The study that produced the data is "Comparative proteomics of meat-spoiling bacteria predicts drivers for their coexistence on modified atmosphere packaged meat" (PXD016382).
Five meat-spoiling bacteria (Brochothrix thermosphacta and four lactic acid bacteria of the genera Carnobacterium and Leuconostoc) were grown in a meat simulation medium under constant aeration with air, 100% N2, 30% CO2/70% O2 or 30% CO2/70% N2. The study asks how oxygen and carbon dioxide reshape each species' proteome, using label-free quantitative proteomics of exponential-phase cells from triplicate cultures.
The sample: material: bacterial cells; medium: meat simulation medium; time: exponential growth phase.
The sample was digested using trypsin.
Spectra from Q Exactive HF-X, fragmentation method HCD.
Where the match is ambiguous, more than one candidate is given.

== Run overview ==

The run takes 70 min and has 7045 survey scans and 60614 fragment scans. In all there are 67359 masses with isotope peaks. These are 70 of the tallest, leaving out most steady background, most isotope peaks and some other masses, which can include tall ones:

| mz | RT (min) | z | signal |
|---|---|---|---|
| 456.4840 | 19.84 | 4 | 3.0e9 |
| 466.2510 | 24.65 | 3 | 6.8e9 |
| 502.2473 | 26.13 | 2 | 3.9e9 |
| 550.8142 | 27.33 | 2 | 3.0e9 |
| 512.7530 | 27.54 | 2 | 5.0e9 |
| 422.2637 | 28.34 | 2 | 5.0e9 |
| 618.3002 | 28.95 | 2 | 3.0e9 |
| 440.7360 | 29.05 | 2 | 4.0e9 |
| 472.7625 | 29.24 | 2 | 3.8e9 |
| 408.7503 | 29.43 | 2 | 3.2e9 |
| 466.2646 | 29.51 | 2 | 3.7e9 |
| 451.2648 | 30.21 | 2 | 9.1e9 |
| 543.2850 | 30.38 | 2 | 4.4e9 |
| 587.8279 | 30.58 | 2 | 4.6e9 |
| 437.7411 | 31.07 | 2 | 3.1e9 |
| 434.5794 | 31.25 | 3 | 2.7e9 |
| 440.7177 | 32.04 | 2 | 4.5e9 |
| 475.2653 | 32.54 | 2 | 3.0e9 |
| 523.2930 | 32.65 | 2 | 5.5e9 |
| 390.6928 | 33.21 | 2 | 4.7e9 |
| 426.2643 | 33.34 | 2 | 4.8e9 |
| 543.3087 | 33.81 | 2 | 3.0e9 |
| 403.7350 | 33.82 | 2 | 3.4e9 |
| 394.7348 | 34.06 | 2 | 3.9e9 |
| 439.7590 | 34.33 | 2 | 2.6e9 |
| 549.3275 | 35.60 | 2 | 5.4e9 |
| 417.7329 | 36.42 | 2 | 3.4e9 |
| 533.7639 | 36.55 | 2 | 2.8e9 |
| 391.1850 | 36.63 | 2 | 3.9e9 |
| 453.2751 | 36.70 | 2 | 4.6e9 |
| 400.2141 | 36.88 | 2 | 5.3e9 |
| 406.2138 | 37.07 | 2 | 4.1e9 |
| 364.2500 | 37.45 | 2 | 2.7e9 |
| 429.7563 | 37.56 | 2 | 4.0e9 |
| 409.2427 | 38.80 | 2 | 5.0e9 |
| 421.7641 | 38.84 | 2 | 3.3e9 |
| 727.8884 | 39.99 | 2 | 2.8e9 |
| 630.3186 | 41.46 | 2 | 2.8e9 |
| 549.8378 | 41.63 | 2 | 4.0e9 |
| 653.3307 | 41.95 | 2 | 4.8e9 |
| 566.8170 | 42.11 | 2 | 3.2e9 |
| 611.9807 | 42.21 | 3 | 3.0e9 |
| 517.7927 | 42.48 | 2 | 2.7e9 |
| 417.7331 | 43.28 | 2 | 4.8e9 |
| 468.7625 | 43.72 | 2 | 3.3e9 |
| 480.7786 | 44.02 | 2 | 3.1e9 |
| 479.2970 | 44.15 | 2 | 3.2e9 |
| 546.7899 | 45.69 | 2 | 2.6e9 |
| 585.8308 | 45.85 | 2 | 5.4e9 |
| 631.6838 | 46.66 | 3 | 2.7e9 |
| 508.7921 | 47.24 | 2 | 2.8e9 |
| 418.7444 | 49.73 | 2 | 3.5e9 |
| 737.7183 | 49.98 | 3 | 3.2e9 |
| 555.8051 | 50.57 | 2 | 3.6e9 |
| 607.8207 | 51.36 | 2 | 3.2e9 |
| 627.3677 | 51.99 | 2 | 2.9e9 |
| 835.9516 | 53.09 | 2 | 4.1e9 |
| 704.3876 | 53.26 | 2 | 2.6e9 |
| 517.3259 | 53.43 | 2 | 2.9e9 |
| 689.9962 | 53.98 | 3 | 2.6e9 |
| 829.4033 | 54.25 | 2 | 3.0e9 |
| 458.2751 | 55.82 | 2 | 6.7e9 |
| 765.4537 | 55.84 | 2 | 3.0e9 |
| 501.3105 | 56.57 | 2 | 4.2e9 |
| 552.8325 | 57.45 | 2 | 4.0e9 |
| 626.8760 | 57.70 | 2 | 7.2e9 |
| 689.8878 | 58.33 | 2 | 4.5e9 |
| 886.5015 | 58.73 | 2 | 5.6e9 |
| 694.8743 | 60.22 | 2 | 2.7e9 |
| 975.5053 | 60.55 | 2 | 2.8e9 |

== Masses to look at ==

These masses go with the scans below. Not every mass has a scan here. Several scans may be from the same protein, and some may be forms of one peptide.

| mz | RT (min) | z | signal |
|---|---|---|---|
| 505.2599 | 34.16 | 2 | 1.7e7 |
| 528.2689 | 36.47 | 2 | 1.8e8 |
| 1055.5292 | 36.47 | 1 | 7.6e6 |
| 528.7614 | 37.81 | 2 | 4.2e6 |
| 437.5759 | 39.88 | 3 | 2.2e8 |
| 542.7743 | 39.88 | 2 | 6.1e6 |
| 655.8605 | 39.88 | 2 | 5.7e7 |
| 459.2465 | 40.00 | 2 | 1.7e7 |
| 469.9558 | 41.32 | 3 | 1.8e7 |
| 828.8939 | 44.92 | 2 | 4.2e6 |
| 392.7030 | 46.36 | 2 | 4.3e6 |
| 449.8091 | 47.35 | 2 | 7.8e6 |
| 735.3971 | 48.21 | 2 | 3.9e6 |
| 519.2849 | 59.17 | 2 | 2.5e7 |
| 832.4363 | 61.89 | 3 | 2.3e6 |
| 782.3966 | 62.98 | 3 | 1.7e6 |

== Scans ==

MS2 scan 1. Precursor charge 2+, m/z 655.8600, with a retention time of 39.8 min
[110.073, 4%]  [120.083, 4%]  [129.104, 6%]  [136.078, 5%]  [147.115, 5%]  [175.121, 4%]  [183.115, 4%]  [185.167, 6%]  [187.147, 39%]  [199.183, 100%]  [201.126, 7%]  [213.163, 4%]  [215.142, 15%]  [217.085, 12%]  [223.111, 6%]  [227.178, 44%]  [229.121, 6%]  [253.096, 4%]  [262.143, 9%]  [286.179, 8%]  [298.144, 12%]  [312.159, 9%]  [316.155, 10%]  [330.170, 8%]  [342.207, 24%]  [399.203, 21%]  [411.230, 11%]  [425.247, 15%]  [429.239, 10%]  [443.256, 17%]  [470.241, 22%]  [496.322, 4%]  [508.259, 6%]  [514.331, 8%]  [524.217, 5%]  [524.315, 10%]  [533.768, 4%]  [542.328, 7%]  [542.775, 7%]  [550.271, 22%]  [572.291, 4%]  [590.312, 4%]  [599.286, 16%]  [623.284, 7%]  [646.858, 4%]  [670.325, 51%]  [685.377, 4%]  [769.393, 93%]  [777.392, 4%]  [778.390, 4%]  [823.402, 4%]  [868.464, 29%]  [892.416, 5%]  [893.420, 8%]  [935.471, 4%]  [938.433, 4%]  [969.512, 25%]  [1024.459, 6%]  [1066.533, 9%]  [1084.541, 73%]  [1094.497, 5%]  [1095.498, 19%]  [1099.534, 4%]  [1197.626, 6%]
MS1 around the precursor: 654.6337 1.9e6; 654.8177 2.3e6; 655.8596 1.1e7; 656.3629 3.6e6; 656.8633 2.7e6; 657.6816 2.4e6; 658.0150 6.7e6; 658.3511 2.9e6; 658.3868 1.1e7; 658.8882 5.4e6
Assignments: imm. H = 110.07, y1-H2O = 129.10, y1 = 147.12, int. TV-H2O = 183.12, a2 = 199.18, int. TV = 201.13, int. DT = 217.09, b2 = 227.18, int. LD = 229.12, int. HD = 253.10, y2 = 262.14, int. DTV-H2O = 298.14, int. LDT-H2O = 312.16, int. DTV = 316.16, int. LDT = 330.17, b3 = 342.21, y3 = 399.20, b4-H2O = 425.25, int. LDTV = 429.24, b4 = 443.26, y4 = 470.24, a5 = 514.33, b5-H2O = 524.32, y10-H2O++ = 533.77, b5 = 542.33, y10++ = 542.78, y11-H2O++ = 590.31, y5 = 599.29, parent-H2O++ = 646.86, y6 = 670.33, y7 = 769.39, y8 = 868.46, y9 = 969.51, y10-H2O = 1066.53, y10 = 1084.54, y11 = 1197.63
Proposed peptides:
- LLDTVVAEAHDK (very strong)
Protein: N-acetyltransferase (KIJ12_00145, A0A9Q3XTE1)

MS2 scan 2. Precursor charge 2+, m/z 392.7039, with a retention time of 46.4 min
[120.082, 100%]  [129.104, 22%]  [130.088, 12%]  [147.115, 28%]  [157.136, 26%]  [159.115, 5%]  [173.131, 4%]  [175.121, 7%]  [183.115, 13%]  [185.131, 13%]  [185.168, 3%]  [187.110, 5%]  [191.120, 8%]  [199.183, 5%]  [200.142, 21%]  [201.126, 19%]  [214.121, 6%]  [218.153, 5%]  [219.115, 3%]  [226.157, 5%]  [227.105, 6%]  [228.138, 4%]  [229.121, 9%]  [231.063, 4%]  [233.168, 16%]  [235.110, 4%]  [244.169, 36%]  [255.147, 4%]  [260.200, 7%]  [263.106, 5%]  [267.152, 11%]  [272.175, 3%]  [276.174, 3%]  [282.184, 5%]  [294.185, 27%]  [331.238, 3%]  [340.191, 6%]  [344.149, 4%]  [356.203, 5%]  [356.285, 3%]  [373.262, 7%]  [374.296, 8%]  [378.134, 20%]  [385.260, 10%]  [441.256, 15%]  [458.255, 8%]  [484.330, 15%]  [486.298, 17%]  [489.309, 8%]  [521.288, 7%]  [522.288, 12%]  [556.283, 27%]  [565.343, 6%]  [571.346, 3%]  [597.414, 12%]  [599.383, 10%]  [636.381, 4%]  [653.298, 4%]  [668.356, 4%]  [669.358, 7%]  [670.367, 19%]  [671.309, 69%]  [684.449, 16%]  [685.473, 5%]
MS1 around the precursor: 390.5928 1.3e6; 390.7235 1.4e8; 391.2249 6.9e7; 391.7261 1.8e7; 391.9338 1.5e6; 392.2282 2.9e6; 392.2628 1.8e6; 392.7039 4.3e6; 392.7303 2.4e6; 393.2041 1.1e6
Assignments: no assignments
Proposed peptides: unidentified

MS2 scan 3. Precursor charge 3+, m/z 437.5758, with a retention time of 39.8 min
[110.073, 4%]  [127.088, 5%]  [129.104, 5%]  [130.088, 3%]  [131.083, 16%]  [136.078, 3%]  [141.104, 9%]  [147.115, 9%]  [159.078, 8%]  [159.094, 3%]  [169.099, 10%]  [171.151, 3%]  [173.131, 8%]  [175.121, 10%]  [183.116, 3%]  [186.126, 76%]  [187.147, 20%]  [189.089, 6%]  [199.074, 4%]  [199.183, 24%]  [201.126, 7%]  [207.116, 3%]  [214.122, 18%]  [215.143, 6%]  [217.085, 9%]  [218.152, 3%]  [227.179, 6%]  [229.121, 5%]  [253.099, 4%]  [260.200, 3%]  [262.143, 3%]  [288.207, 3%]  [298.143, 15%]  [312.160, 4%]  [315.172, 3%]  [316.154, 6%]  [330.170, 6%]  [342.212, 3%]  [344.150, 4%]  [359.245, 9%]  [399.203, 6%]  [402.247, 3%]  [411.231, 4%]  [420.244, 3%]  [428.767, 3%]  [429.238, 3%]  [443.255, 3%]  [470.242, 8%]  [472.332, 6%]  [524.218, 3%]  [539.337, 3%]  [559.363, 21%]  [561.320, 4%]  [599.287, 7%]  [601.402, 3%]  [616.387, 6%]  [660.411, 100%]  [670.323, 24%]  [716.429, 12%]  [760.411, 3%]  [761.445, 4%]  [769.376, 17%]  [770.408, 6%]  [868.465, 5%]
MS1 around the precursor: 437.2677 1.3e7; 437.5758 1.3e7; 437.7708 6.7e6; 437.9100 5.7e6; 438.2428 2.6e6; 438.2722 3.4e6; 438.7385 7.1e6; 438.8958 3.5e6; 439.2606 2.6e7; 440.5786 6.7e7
The same neutral mass as scan 1, in a different charge state and at about the same time. The peaks in common include scan 1's b4, y1, y2, y3, y4, y5, y6 and y8.
Assignments: imm. H = 110.07, y1-H2O = 129.10, y1-NH3 = 130.09, y1 = 147.12, a2 = 199.18, b2 = 227.18, y2 = 262.14, y3 = 399.20, b4 = 443.26, y4 = 470.24, y5 = 599.29, y6 = 670.32, y8 = 868.47
Proposed peptides:
- LLDTVVAEAHDK (very strong)
Protein: N-acetyltransferase (KIJ12_00145, A0A9Q3XTE1)

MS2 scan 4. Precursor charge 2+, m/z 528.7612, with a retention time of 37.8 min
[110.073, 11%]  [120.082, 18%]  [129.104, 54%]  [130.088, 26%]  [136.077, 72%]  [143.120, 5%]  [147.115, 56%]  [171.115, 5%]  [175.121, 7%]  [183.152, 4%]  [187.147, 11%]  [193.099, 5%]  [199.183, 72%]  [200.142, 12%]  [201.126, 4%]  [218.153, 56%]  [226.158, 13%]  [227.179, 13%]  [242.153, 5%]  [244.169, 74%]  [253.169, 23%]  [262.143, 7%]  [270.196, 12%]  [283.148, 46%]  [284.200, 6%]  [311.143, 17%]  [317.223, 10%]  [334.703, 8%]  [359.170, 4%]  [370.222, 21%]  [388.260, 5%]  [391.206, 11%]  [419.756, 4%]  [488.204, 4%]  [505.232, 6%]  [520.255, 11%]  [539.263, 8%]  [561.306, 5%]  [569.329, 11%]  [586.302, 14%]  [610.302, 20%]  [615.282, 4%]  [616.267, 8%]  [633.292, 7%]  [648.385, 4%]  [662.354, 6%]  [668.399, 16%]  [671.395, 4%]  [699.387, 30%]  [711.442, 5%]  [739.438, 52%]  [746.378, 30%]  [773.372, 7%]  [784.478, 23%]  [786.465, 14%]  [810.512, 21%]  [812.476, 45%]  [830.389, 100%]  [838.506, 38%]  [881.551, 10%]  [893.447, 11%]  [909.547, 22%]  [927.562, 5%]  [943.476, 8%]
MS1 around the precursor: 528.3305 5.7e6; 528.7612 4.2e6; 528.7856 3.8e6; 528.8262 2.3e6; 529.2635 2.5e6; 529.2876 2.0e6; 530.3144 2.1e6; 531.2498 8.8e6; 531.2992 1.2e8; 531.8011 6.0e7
Assignments: imm. F = 120.08, y1-H2O = 129.10, y1-NH3 = 130.09, imm. Y = 136.08, y1 = 147.12, y2 = 262.14, a2 = 283.15, b2 = 311.14, y4-NH3 = 488.20, y4 = 505.23, y5-H2O = 615.28, y5-NH3 = 616.27, y5 = 633.29, y6 = 746.38, y7 = 893.45
Proposed peptides:
- YFLQQN(+0.98)DK (strong)
- YFLQQ(+0.98)NDK (very weak)
The doubt is over which residue is modified.
Protein: N-acetyltransferase (KIJ12_00145, A0A9Q3XTE1)

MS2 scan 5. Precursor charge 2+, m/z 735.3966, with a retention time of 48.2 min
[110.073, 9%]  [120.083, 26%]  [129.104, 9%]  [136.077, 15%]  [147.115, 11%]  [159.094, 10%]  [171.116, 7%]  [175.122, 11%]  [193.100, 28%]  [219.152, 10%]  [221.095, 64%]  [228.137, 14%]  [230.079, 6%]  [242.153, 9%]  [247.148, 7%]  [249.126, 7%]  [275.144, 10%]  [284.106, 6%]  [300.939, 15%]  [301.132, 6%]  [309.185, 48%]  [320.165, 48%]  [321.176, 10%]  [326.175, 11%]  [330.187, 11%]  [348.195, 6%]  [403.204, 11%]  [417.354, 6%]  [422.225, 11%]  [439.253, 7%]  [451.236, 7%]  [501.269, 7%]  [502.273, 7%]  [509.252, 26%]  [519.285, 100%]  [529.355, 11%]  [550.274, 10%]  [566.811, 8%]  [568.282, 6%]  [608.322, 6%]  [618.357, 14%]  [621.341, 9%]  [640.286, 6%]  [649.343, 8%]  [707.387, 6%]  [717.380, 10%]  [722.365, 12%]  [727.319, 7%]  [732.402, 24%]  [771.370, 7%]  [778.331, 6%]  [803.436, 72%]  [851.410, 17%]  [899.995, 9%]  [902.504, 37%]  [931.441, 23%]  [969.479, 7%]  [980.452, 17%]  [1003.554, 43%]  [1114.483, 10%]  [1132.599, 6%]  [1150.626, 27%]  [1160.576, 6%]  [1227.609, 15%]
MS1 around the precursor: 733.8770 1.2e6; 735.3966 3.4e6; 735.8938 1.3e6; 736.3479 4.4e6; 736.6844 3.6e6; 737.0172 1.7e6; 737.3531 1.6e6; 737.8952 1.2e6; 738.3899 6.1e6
Assignments: imm. F = 120.08, y1-H2O = 129.10, imm. Y = 136.08, y1 = 147.12, int. VA = 171.12, a2 = 193.10, int. VF-CO = 219.15, b2 = 221.10, int. VF = 247.15, int. FT = 249.13, b3 = 320.17, int. VFT-H2O = 330.19, int. VFT = 348.20, y4 = 422.23, y5-H2O = 501.27, y5 = 519.29, b5-H2O = 550.27, y11-H2O++ = 566.81, b5 = 568.28, y6 = 618.36, b6-H2O = 649.34, y7 = 732.40, y8 = 803.44, y9 = 902.50, y10 = 1003.55, y11 = 1150.63
Proposed peptides:
- GYVFTVANVPTSSK (very strong)
Protein: YfhO family protein (KII88_05420, A0AB35G088)
Apparently also in the isolation window: EYHDLLNDNLEENVGNYR (3+, m/z 736.35): y1 = 175.12, y4 = 509.25, y5 = 608.32, y6 = 722.37, y7 = 851.41, y8 = 980.45

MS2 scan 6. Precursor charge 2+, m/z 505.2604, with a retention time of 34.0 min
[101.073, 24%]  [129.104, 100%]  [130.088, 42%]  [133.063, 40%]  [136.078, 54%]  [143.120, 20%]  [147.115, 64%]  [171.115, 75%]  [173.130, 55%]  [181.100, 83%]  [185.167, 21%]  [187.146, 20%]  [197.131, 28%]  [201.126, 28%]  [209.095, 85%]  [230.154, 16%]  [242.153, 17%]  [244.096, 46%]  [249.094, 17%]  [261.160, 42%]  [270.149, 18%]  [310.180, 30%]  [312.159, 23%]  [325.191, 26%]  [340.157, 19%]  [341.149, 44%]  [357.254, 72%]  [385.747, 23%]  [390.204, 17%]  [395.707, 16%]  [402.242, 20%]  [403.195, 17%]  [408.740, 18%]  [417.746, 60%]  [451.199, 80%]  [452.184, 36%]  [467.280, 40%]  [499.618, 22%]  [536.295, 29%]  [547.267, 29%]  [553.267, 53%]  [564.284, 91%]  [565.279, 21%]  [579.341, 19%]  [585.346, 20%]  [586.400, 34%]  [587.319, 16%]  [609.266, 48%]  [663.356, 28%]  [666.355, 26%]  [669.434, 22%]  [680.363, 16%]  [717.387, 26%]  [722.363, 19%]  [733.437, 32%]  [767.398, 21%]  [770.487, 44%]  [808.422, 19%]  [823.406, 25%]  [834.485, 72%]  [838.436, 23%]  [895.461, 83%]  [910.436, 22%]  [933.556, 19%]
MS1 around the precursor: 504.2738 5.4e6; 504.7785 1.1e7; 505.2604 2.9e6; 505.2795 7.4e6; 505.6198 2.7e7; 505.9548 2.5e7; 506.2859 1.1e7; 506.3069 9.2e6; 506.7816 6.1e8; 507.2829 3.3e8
Assignments: b3-H2O = 270.15, y7-H2O++ = 403.20, y5 = 609.27, y6 = 722.36, y7 = 823.41, y8 = 910.44
Proposed peptides:
- VSTLSEMSR (strong)
Protein: DNA topoisomerase III (C122C_1421, A0ABM9V6D6)

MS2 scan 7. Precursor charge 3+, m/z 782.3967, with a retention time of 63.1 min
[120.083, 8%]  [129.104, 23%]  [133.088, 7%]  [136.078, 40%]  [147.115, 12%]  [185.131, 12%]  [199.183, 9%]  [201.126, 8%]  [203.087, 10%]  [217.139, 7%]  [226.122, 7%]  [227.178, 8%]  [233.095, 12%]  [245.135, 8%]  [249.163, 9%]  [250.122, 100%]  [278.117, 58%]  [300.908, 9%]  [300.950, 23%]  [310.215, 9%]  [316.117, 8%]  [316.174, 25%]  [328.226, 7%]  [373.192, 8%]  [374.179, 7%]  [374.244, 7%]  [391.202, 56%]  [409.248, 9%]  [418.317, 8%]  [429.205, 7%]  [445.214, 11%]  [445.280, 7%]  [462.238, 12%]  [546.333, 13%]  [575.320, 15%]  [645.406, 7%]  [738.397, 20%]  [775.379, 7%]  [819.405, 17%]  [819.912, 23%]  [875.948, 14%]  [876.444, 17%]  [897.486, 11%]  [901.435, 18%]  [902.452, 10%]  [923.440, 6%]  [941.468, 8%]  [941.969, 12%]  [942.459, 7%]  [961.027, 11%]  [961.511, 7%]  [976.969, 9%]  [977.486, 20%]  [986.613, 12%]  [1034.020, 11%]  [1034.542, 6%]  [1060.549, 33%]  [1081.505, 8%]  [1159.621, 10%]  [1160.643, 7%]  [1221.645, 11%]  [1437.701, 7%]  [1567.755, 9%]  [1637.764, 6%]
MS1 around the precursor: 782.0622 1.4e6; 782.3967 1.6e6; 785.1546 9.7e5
Assignments: y1-H2O = 129.10, imm. Y = 136.08, y1 = 147.12, int. LA = 185.13, int. VT = 201.13, int. AM = 203.09, int. ML-CO = 217.14, int. ML = 245.14, a2 = 250.12, b2 = 278.12, int. AED = 316.12, int. LAM = 316.17, b3-H2O = 373.19, b3-NH3 = 374.18, y3 = 374.24, b3 = 391.20, int. LAED = 429.21, b4-NH3 = 445.21, y4 = 445.28, b4 = 462.24, y5 = 546.33, y6 = 645.41, y13-NH3++ = 775.38, y14++ = 819.41, y14++ 13C = 819.91, y15++ = 875.95, y15++ 13C = 876.44, y8 = 897.49, y16++ = 941.47, y16++ 13C = 941.97, y17++ = 976.97, y9 = 1060.55, y10 = 1159.62, y12 = 1437.70
Proposed peptides:
- NYLAMLAEDYVYDHVTANLK picked at isotope +2 (very strong)
Protein: DNA topoisomerase III (C122C_1421, A0ABM9V6D6)

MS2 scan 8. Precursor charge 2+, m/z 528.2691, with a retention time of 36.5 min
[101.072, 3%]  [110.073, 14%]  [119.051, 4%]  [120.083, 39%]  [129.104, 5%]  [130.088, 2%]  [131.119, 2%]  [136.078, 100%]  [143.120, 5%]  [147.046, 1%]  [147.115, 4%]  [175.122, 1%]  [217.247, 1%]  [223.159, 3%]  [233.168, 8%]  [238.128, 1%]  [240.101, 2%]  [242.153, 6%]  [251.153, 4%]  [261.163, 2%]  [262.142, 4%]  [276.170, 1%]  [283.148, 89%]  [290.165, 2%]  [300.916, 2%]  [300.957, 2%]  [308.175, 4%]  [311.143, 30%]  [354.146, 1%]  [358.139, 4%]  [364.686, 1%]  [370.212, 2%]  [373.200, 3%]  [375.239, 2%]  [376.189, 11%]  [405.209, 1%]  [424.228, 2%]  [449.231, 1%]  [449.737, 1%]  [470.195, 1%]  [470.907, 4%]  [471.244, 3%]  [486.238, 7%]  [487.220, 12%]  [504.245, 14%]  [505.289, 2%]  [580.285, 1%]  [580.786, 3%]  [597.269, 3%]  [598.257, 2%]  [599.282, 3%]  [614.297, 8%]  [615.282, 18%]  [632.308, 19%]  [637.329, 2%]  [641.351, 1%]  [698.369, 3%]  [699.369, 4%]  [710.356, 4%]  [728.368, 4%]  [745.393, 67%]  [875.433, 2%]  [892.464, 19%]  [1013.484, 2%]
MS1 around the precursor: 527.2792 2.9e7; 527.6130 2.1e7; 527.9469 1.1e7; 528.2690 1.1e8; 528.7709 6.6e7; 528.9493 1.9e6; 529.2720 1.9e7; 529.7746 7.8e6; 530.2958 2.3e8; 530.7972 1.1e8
Against scan 4, this peptide measures about 0.98 Da lighter. The peaks in common include scan 4's b2, y1 and y2. Moved by the same mass: that scan's y4 to 504.25, y5 to 632.31, y6 to 745.39, y7 to 892.46.
Assignments: imm. Q = 101.07, imm. F = 120.08, y1-H2O = 129.10, y1-NH3 = 130.09, imm. Y = 136.08, y1 = 147.12, int. FL-CO = 233.17, int. LQ = 242.15, int. FL = 261.16, y2 = 262.14, a2 = 283.15, b2 = 311.14, int. QND = 358.14, y6-NH3++ = 364.69, int. LQQ = 370.21, y6++ = 373.20, y3 = 376.19, b3 = 424.23, y4-H2O = 486.24, y4-NH3 = 487.22, y4 = 504.25, y5-H2O = 614.30, y5-NH3 = 615.28, y5 = 632.31, y6-NH3 = 728.37, y6 = 745.39, y7-NH3 = 875.43, y7 = 892.46
Proposed peptides:
- YFLQQNDK (very strong)
Protein: N-acetyltransferase (KIJ12_00145, A0A9Q3XTE1)

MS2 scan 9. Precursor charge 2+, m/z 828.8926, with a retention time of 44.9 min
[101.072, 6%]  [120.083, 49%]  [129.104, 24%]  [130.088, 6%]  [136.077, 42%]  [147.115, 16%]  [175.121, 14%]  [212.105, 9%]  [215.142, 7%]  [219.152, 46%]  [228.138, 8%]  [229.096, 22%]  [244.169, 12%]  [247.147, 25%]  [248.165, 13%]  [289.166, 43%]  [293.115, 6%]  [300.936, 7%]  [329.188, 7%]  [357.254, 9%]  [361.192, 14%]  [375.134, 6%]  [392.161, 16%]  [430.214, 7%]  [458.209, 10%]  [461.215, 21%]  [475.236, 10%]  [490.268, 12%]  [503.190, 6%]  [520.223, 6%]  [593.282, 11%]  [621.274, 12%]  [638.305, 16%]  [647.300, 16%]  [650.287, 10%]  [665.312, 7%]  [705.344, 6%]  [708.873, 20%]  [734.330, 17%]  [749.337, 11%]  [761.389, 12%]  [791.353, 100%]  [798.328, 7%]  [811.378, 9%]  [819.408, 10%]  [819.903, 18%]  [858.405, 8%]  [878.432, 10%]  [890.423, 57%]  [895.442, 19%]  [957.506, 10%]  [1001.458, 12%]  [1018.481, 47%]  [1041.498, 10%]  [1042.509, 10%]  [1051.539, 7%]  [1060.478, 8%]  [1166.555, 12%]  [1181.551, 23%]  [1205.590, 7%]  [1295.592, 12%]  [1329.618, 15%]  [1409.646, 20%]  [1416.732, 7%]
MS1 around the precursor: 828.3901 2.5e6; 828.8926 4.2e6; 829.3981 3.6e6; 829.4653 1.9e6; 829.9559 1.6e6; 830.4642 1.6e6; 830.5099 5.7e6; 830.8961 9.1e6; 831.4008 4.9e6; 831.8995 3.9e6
Assignments: imm. Q = 101.07, imm. F = 120.08, imm. Y = 136.08, y1 = 175.12, a2 = 219.15, int. QV = 228.14, int. NN = 229.10, b2 = 247.15, y2 = 289.17, b3 = 361.19, int. NNY = 392.16, int. VGSW = 430.21, b4-NH3 = 458.21, y4 = 461.22, b4 = 475.24, int. NNYQ = 520.22, b5-NH3 = 621.27, b5 = 638.31, y5 = 647.30, y6 = 734.33, b6-NH3 = 749.34, y7 = 791.35, y8 = 890.42, y9-NH3 = 1001.46, y9 = 1018.48, y10 = 1181.55, y11 = 1295.59, y12 = 1409.65
Proposed peptides:
- FVNNYQVGSWGDNR picked at isotope +1 (very strong)
Protein: YfhO family protein (KII88_05420, A0AB35G088)

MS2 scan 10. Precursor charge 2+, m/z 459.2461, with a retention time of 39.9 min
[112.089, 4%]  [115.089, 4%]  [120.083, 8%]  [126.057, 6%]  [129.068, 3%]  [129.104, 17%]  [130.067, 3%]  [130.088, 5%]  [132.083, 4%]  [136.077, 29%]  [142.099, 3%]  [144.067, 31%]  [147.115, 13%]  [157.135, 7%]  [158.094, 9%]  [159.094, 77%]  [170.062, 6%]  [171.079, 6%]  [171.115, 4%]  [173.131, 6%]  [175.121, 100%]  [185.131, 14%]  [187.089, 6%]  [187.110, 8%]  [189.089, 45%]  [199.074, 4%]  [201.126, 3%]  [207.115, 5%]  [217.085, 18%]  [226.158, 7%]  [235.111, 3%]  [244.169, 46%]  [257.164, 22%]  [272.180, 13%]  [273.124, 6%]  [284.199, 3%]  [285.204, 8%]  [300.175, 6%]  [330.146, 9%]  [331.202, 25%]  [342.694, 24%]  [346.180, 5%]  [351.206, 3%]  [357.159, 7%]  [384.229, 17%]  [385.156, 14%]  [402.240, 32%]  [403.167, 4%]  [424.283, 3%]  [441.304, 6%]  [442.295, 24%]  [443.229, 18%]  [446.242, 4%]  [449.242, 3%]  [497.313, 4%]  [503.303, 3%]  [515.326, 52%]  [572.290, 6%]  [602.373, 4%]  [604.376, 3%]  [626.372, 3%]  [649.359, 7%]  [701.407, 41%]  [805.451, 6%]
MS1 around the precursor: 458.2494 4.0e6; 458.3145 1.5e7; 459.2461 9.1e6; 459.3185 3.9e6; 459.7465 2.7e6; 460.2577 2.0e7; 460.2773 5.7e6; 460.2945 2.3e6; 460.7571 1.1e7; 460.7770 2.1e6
Assignments: y1-H2O = 129.10, y1-NH3 = 130.09, y1 = 147.12, int. IA-CO = 157.14, imm. W = 159.09, int. IA = 185.13, a2 = 189.09, b2-H2O = 199.07, b2 = 217.09, y2-H2O = 226.16, y2 = 244.17, int. WI-CO = 272.18, int. WI = 300.18, y3 = 331.20, y6-NH3++ = 342.69, y6++ = 351.21, y4-H2O = 384.23, b3-H2O = 385.16, y4 = 402.24, b3 = 403.17, y5-H2O = 497.31, y5 = 515.33, y6 = 701.41
Proposed peptides:
- DTWIASPK (very strong)
Protein: DNA topoisomerase III (C122C_1421, A0ABM9V6D6)

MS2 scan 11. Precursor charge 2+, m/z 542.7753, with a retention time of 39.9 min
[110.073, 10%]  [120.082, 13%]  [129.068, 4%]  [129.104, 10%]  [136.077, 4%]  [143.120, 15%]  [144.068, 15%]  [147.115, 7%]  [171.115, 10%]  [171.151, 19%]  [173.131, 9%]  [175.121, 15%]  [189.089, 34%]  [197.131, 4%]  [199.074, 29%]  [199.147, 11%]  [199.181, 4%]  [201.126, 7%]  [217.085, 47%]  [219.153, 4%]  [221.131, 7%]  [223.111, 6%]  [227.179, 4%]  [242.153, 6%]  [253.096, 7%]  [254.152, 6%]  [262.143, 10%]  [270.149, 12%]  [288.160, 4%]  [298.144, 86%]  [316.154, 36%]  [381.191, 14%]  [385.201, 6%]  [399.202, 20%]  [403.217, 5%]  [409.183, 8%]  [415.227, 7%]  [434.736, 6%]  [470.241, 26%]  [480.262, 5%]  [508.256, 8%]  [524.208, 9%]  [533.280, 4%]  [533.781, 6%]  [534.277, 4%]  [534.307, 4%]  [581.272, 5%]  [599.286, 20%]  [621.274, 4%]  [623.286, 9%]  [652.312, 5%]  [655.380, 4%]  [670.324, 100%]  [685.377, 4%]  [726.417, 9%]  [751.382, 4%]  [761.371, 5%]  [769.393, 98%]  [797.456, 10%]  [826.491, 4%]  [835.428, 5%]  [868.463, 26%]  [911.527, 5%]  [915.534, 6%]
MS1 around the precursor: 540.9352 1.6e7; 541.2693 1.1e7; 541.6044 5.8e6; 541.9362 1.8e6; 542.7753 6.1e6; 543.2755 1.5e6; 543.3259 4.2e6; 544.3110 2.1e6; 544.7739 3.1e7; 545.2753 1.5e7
Compared with scan 1, this peptide measures about 226.17 Da lighter. The two peak together, so the shorter may have broken off the longer in the ion source. Recurring here: that scan's y1, y2, y3, y4, y5, y6, y7 and y8. Shifted by that mass: that scan's b4 to 217.09 (b2 here), b5 to 316.15 (b3 here).
Assignments: imm. H = 110.07, y1-H2O = 129.10, int. VA-CO = 143.12, y1 = 147.12, int. VA = 171.12, int. VV-CO = 171.15, int. TV-CO = 173.13, a2 = 189.09, b2-H2O = 199.07, int. VV = 199.15, int. TV = 201.13, b2 = 217.09, int. HD = 253.10, y2 = 262.14, a3 = 288.16, b3-H2O = 298.14, b3 = 316.15, y3-H2O = 381.19, y7++ = 385.20, y3 = 399.20, b4 = 415.23, y8++ = 434.74, y4 = 470.24, y5-H2O = 581.27, y5 = 599.29, y6-H2O = 652.31, y6 = 670.32, y7-H2O = 751.38, y7 = 769.39, y8 = 868.46
Proposed peptides:
- DTVVAEAHDK (very strong)
Protein: N-acetyltransferase (KIJ12_00145, A0A9Q3XTE1)

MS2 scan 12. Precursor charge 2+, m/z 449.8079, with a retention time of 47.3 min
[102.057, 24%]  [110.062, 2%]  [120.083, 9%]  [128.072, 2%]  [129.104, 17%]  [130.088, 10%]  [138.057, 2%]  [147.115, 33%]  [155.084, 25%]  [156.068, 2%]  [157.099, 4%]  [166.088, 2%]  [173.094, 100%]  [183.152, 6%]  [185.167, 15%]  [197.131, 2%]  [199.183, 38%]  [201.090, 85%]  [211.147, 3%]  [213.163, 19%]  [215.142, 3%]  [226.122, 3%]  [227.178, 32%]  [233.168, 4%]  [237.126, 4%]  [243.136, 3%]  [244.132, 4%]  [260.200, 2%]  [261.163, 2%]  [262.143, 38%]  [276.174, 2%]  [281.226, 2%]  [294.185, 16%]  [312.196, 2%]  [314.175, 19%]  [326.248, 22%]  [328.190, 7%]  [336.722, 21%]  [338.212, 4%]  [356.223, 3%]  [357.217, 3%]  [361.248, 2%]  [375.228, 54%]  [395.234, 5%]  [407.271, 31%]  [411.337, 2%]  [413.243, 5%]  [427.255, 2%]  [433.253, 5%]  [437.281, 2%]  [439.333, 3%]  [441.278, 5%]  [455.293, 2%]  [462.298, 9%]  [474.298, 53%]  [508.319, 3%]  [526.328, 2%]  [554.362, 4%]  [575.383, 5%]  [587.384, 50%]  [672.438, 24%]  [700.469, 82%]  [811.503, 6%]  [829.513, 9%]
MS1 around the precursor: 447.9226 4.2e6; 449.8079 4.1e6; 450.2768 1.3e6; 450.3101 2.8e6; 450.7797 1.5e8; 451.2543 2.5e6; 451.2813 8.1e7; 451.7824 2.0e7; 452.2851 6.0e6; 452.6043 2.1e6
Assignments: y1-H2O = 129.10, y1-NH3 = 130.09, y1 = 147.12, a2 = 199.18, b2 = 227.18, y2 = 260.20, y6++ = 336.72, y3 = 361.25, y4 = 462.30, y5 = 575.38, y6 = 672.44
Proposed peptides:
- ILPITTIK (very strong)
Protein: YfhO family protein (KII88_05420, A0AB35G088)
Apparently also in the isolation window: AELLVLDK (2+, m/z 450.78): b2 = 201.09, y2 = 262.14, b3 = 314.18, y3 = 375.23, y4 = 474.30, b5 = 526.33, y5 = 587.38, y6 = 700.47, y7 = 829.51

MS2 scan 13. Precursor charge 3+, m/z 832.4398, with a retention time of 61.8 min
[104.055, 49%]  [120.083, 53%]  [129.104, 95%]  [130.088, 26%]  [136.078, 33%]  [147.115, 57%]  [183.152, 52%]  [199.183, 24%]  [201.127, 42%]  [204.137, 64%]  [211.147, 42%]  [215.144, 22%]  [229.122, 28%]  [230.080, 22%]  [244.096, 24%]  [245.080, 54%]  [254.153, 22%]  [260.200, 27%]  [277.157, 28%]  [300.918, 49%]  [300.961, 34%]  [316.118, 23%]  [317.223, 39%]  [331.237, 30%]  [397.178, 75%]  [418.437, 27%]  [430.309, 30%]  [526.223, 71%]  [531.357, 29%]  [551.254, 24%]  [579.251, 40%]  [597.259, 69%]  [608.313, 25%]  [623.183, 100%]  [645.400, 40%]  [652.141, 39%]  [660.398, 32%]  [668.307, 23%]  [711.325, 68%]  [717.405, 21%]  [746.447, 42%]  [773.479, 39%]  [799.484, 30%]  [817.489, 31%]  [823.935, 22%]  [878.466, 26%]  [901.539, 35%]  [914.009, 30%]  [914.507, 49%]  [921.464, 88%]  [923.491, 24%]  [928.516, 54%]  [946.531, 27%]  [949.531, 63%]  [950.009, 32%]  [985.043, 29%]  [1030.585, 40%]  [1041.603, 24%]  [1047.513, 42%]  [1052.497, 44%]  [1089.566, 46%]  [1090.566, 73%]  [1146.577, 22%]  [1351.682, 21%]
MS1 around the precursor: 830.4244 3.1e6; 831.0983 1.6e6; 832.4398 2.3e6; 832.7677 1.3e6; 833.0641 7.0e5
Assignments: imm. M = 104.06, y1-H2O = 129.10, y1-NH3 = 130.09, y1 = 147.12, y2 = 204.14, y3 = 317.22, y4 = 430.31, y5 = 531.36, y6 = 660.40, b6 = 711.33, y7 = 773.48, y8 = 901.54, b8 = 921.46, y17-NH3++ = 950.01, y9 = 1030.59, b9 = 1052.50, b20++ = 1146.58
Proposed peptides:
- VVEHDMPIMLDNAEQLETLLGK (strong)
Protein: DNA topoisomerase III (C122C_1421, A0ABM9V6D6)

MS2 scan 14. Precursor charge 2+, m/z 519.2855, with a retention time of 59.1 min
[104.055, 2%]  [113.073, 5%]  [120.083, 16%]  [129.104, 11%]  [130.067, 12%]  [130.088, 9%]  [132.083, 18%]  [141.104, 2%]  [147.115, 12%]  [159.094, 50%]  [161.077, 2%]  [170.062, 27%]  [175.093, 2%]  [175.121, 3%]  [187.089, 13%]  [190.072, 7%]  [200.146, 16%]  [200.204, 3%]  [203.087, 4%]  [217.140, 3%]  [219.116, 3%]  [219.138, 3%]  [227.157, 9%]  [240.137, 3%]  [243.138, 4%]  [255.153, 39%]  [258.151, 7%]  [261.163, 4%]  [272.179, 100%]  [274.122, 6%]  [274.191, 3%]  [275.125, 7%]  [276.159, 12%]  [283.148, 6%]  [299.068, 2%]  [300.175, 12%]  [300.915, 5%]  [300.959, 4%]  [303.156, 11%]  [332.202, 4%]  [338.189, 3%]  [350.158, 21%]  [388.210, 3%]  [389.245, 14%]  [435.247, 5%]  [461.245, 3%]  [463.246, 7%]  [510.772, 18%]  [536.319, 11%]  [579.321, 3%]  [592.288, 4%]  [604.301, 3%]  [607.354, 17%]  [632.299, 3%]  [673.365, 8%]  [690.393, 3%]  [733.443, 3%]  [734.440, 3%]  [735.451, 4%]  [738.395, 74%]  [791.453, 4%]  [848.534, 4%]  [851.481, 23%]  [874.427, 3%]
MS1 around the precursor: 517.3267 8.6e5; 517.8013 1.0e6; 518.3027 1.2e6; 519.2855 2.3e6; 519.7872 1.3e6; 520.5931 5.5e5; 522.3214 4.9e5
Assignments: imm. M = 104.06, imm. F = 120.08, y1-H2O = 129.10, y1-NH3 = 130.09, y1 = 147.12, imm. W = 159.09, int. MA-CO = 175.09, int. MA = 203.09, int. AF = 219.12, int. LE = 243.14, y2-H2O = 258.15, int. FL = 261.16, a2 = 272.18, y2 = 276.16, b2 = 300.18, int. AFL = 332.20, int. MAF = 350.16, y3 = 389.25, int. AFLE = 461.25, int. IMAF = 463.25, parent-NH3++ = 510.77, y4 = 536.32, y5 = 607.35, y6 = 738.40, y7 = 851.48
Proposed peptides:
- WIMAFLEK (very strong)
Protein: DNA topoisomerase III (C122C_1421, A0ABM9V6D6)

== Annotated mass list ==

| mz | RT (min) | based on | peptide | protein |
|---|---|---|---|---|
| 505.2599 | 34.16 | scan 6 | VSTLSEMSR | DNA topoisomerase III (A0ABM9V6D6) |
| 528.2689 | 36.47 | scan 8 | YFLQQNDK | N-acetyltransferase (A0A9Q3XTE1) |
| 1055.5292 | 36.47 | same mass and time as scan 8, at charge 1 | YFLQQNDK | N-acetyltransferase (A0A9Q3XTE1) |
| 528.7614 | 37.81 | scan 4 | YFLQQN(+0.98)DK (site uncertain) | N-acetyltransferase (A0A9Q3XTE1) |
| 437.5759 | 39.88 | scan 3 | LLDTVVAEAHDK | N-acetyltransferase (A0A9Q3XTE1) |
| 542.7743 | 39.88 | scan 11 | DTVVAEAHDK | N-acetyltransferase (A0A9Q3XTE1) |
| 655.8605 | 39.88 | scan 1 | LLDTVVAEAHDK | N-acetyltransferase (A0A9Q3XTE1) |
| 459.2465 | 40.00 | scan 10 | DTWIASPK | DNA topoisomerase III (A0ABM9V6D6) |
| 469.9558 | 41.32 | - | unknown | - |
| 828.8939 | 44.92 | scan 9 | FVNNYQVGSWGDNR picked at isotope +1 | YfhO family protein (A0AB35G088) |
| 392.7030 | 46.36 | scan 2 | unknown | - |
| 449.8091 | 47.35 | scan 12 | ILPITTIK | YfhO family protein (A0AB35G088) |
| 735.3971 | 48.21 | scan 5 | GYVFTVANVPTSSK | YfhO family protein (A0AB35G088) |
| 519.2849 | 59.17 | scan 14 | WIMAFLEK | DNA topoisomerase III (A0ABM9V6D6) |
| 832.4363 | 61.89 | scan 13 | VVEHDMPIMLDNAEQLETLLGK | DNA topoisomerase III (A0ABM9V6D6) |
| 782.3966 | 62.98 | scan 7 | NYLAMLAEDYVYDHVTANLK picked at isotope +2 | DNA topoisomerase III (A0ABM9V6D6) |

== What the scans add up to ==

- Scans 1, 3, 4, 8 and 11: 3 peptides of N-acetyltransferase (KIJ12_00145, A0A9Q3XTE1). These scans cover residues 11-18 and 54-65 of its 94 residues.
- Scans 5, 9 and 12: 3 peptides of YfhO family protein (KII88_05420, A0AB35G088). These scans cover residues 455-468, 488-501 and 522-529 of its 578 residues.
- Scans 6, 7, 10, 13 and 14: 5 peptides of DNA topoisomerase III (C122C_1421, A0ABM9V6D6). These scans cover residues 426-445, 510-517, 527-535, 563-570 and 599-620 of its 706 residues.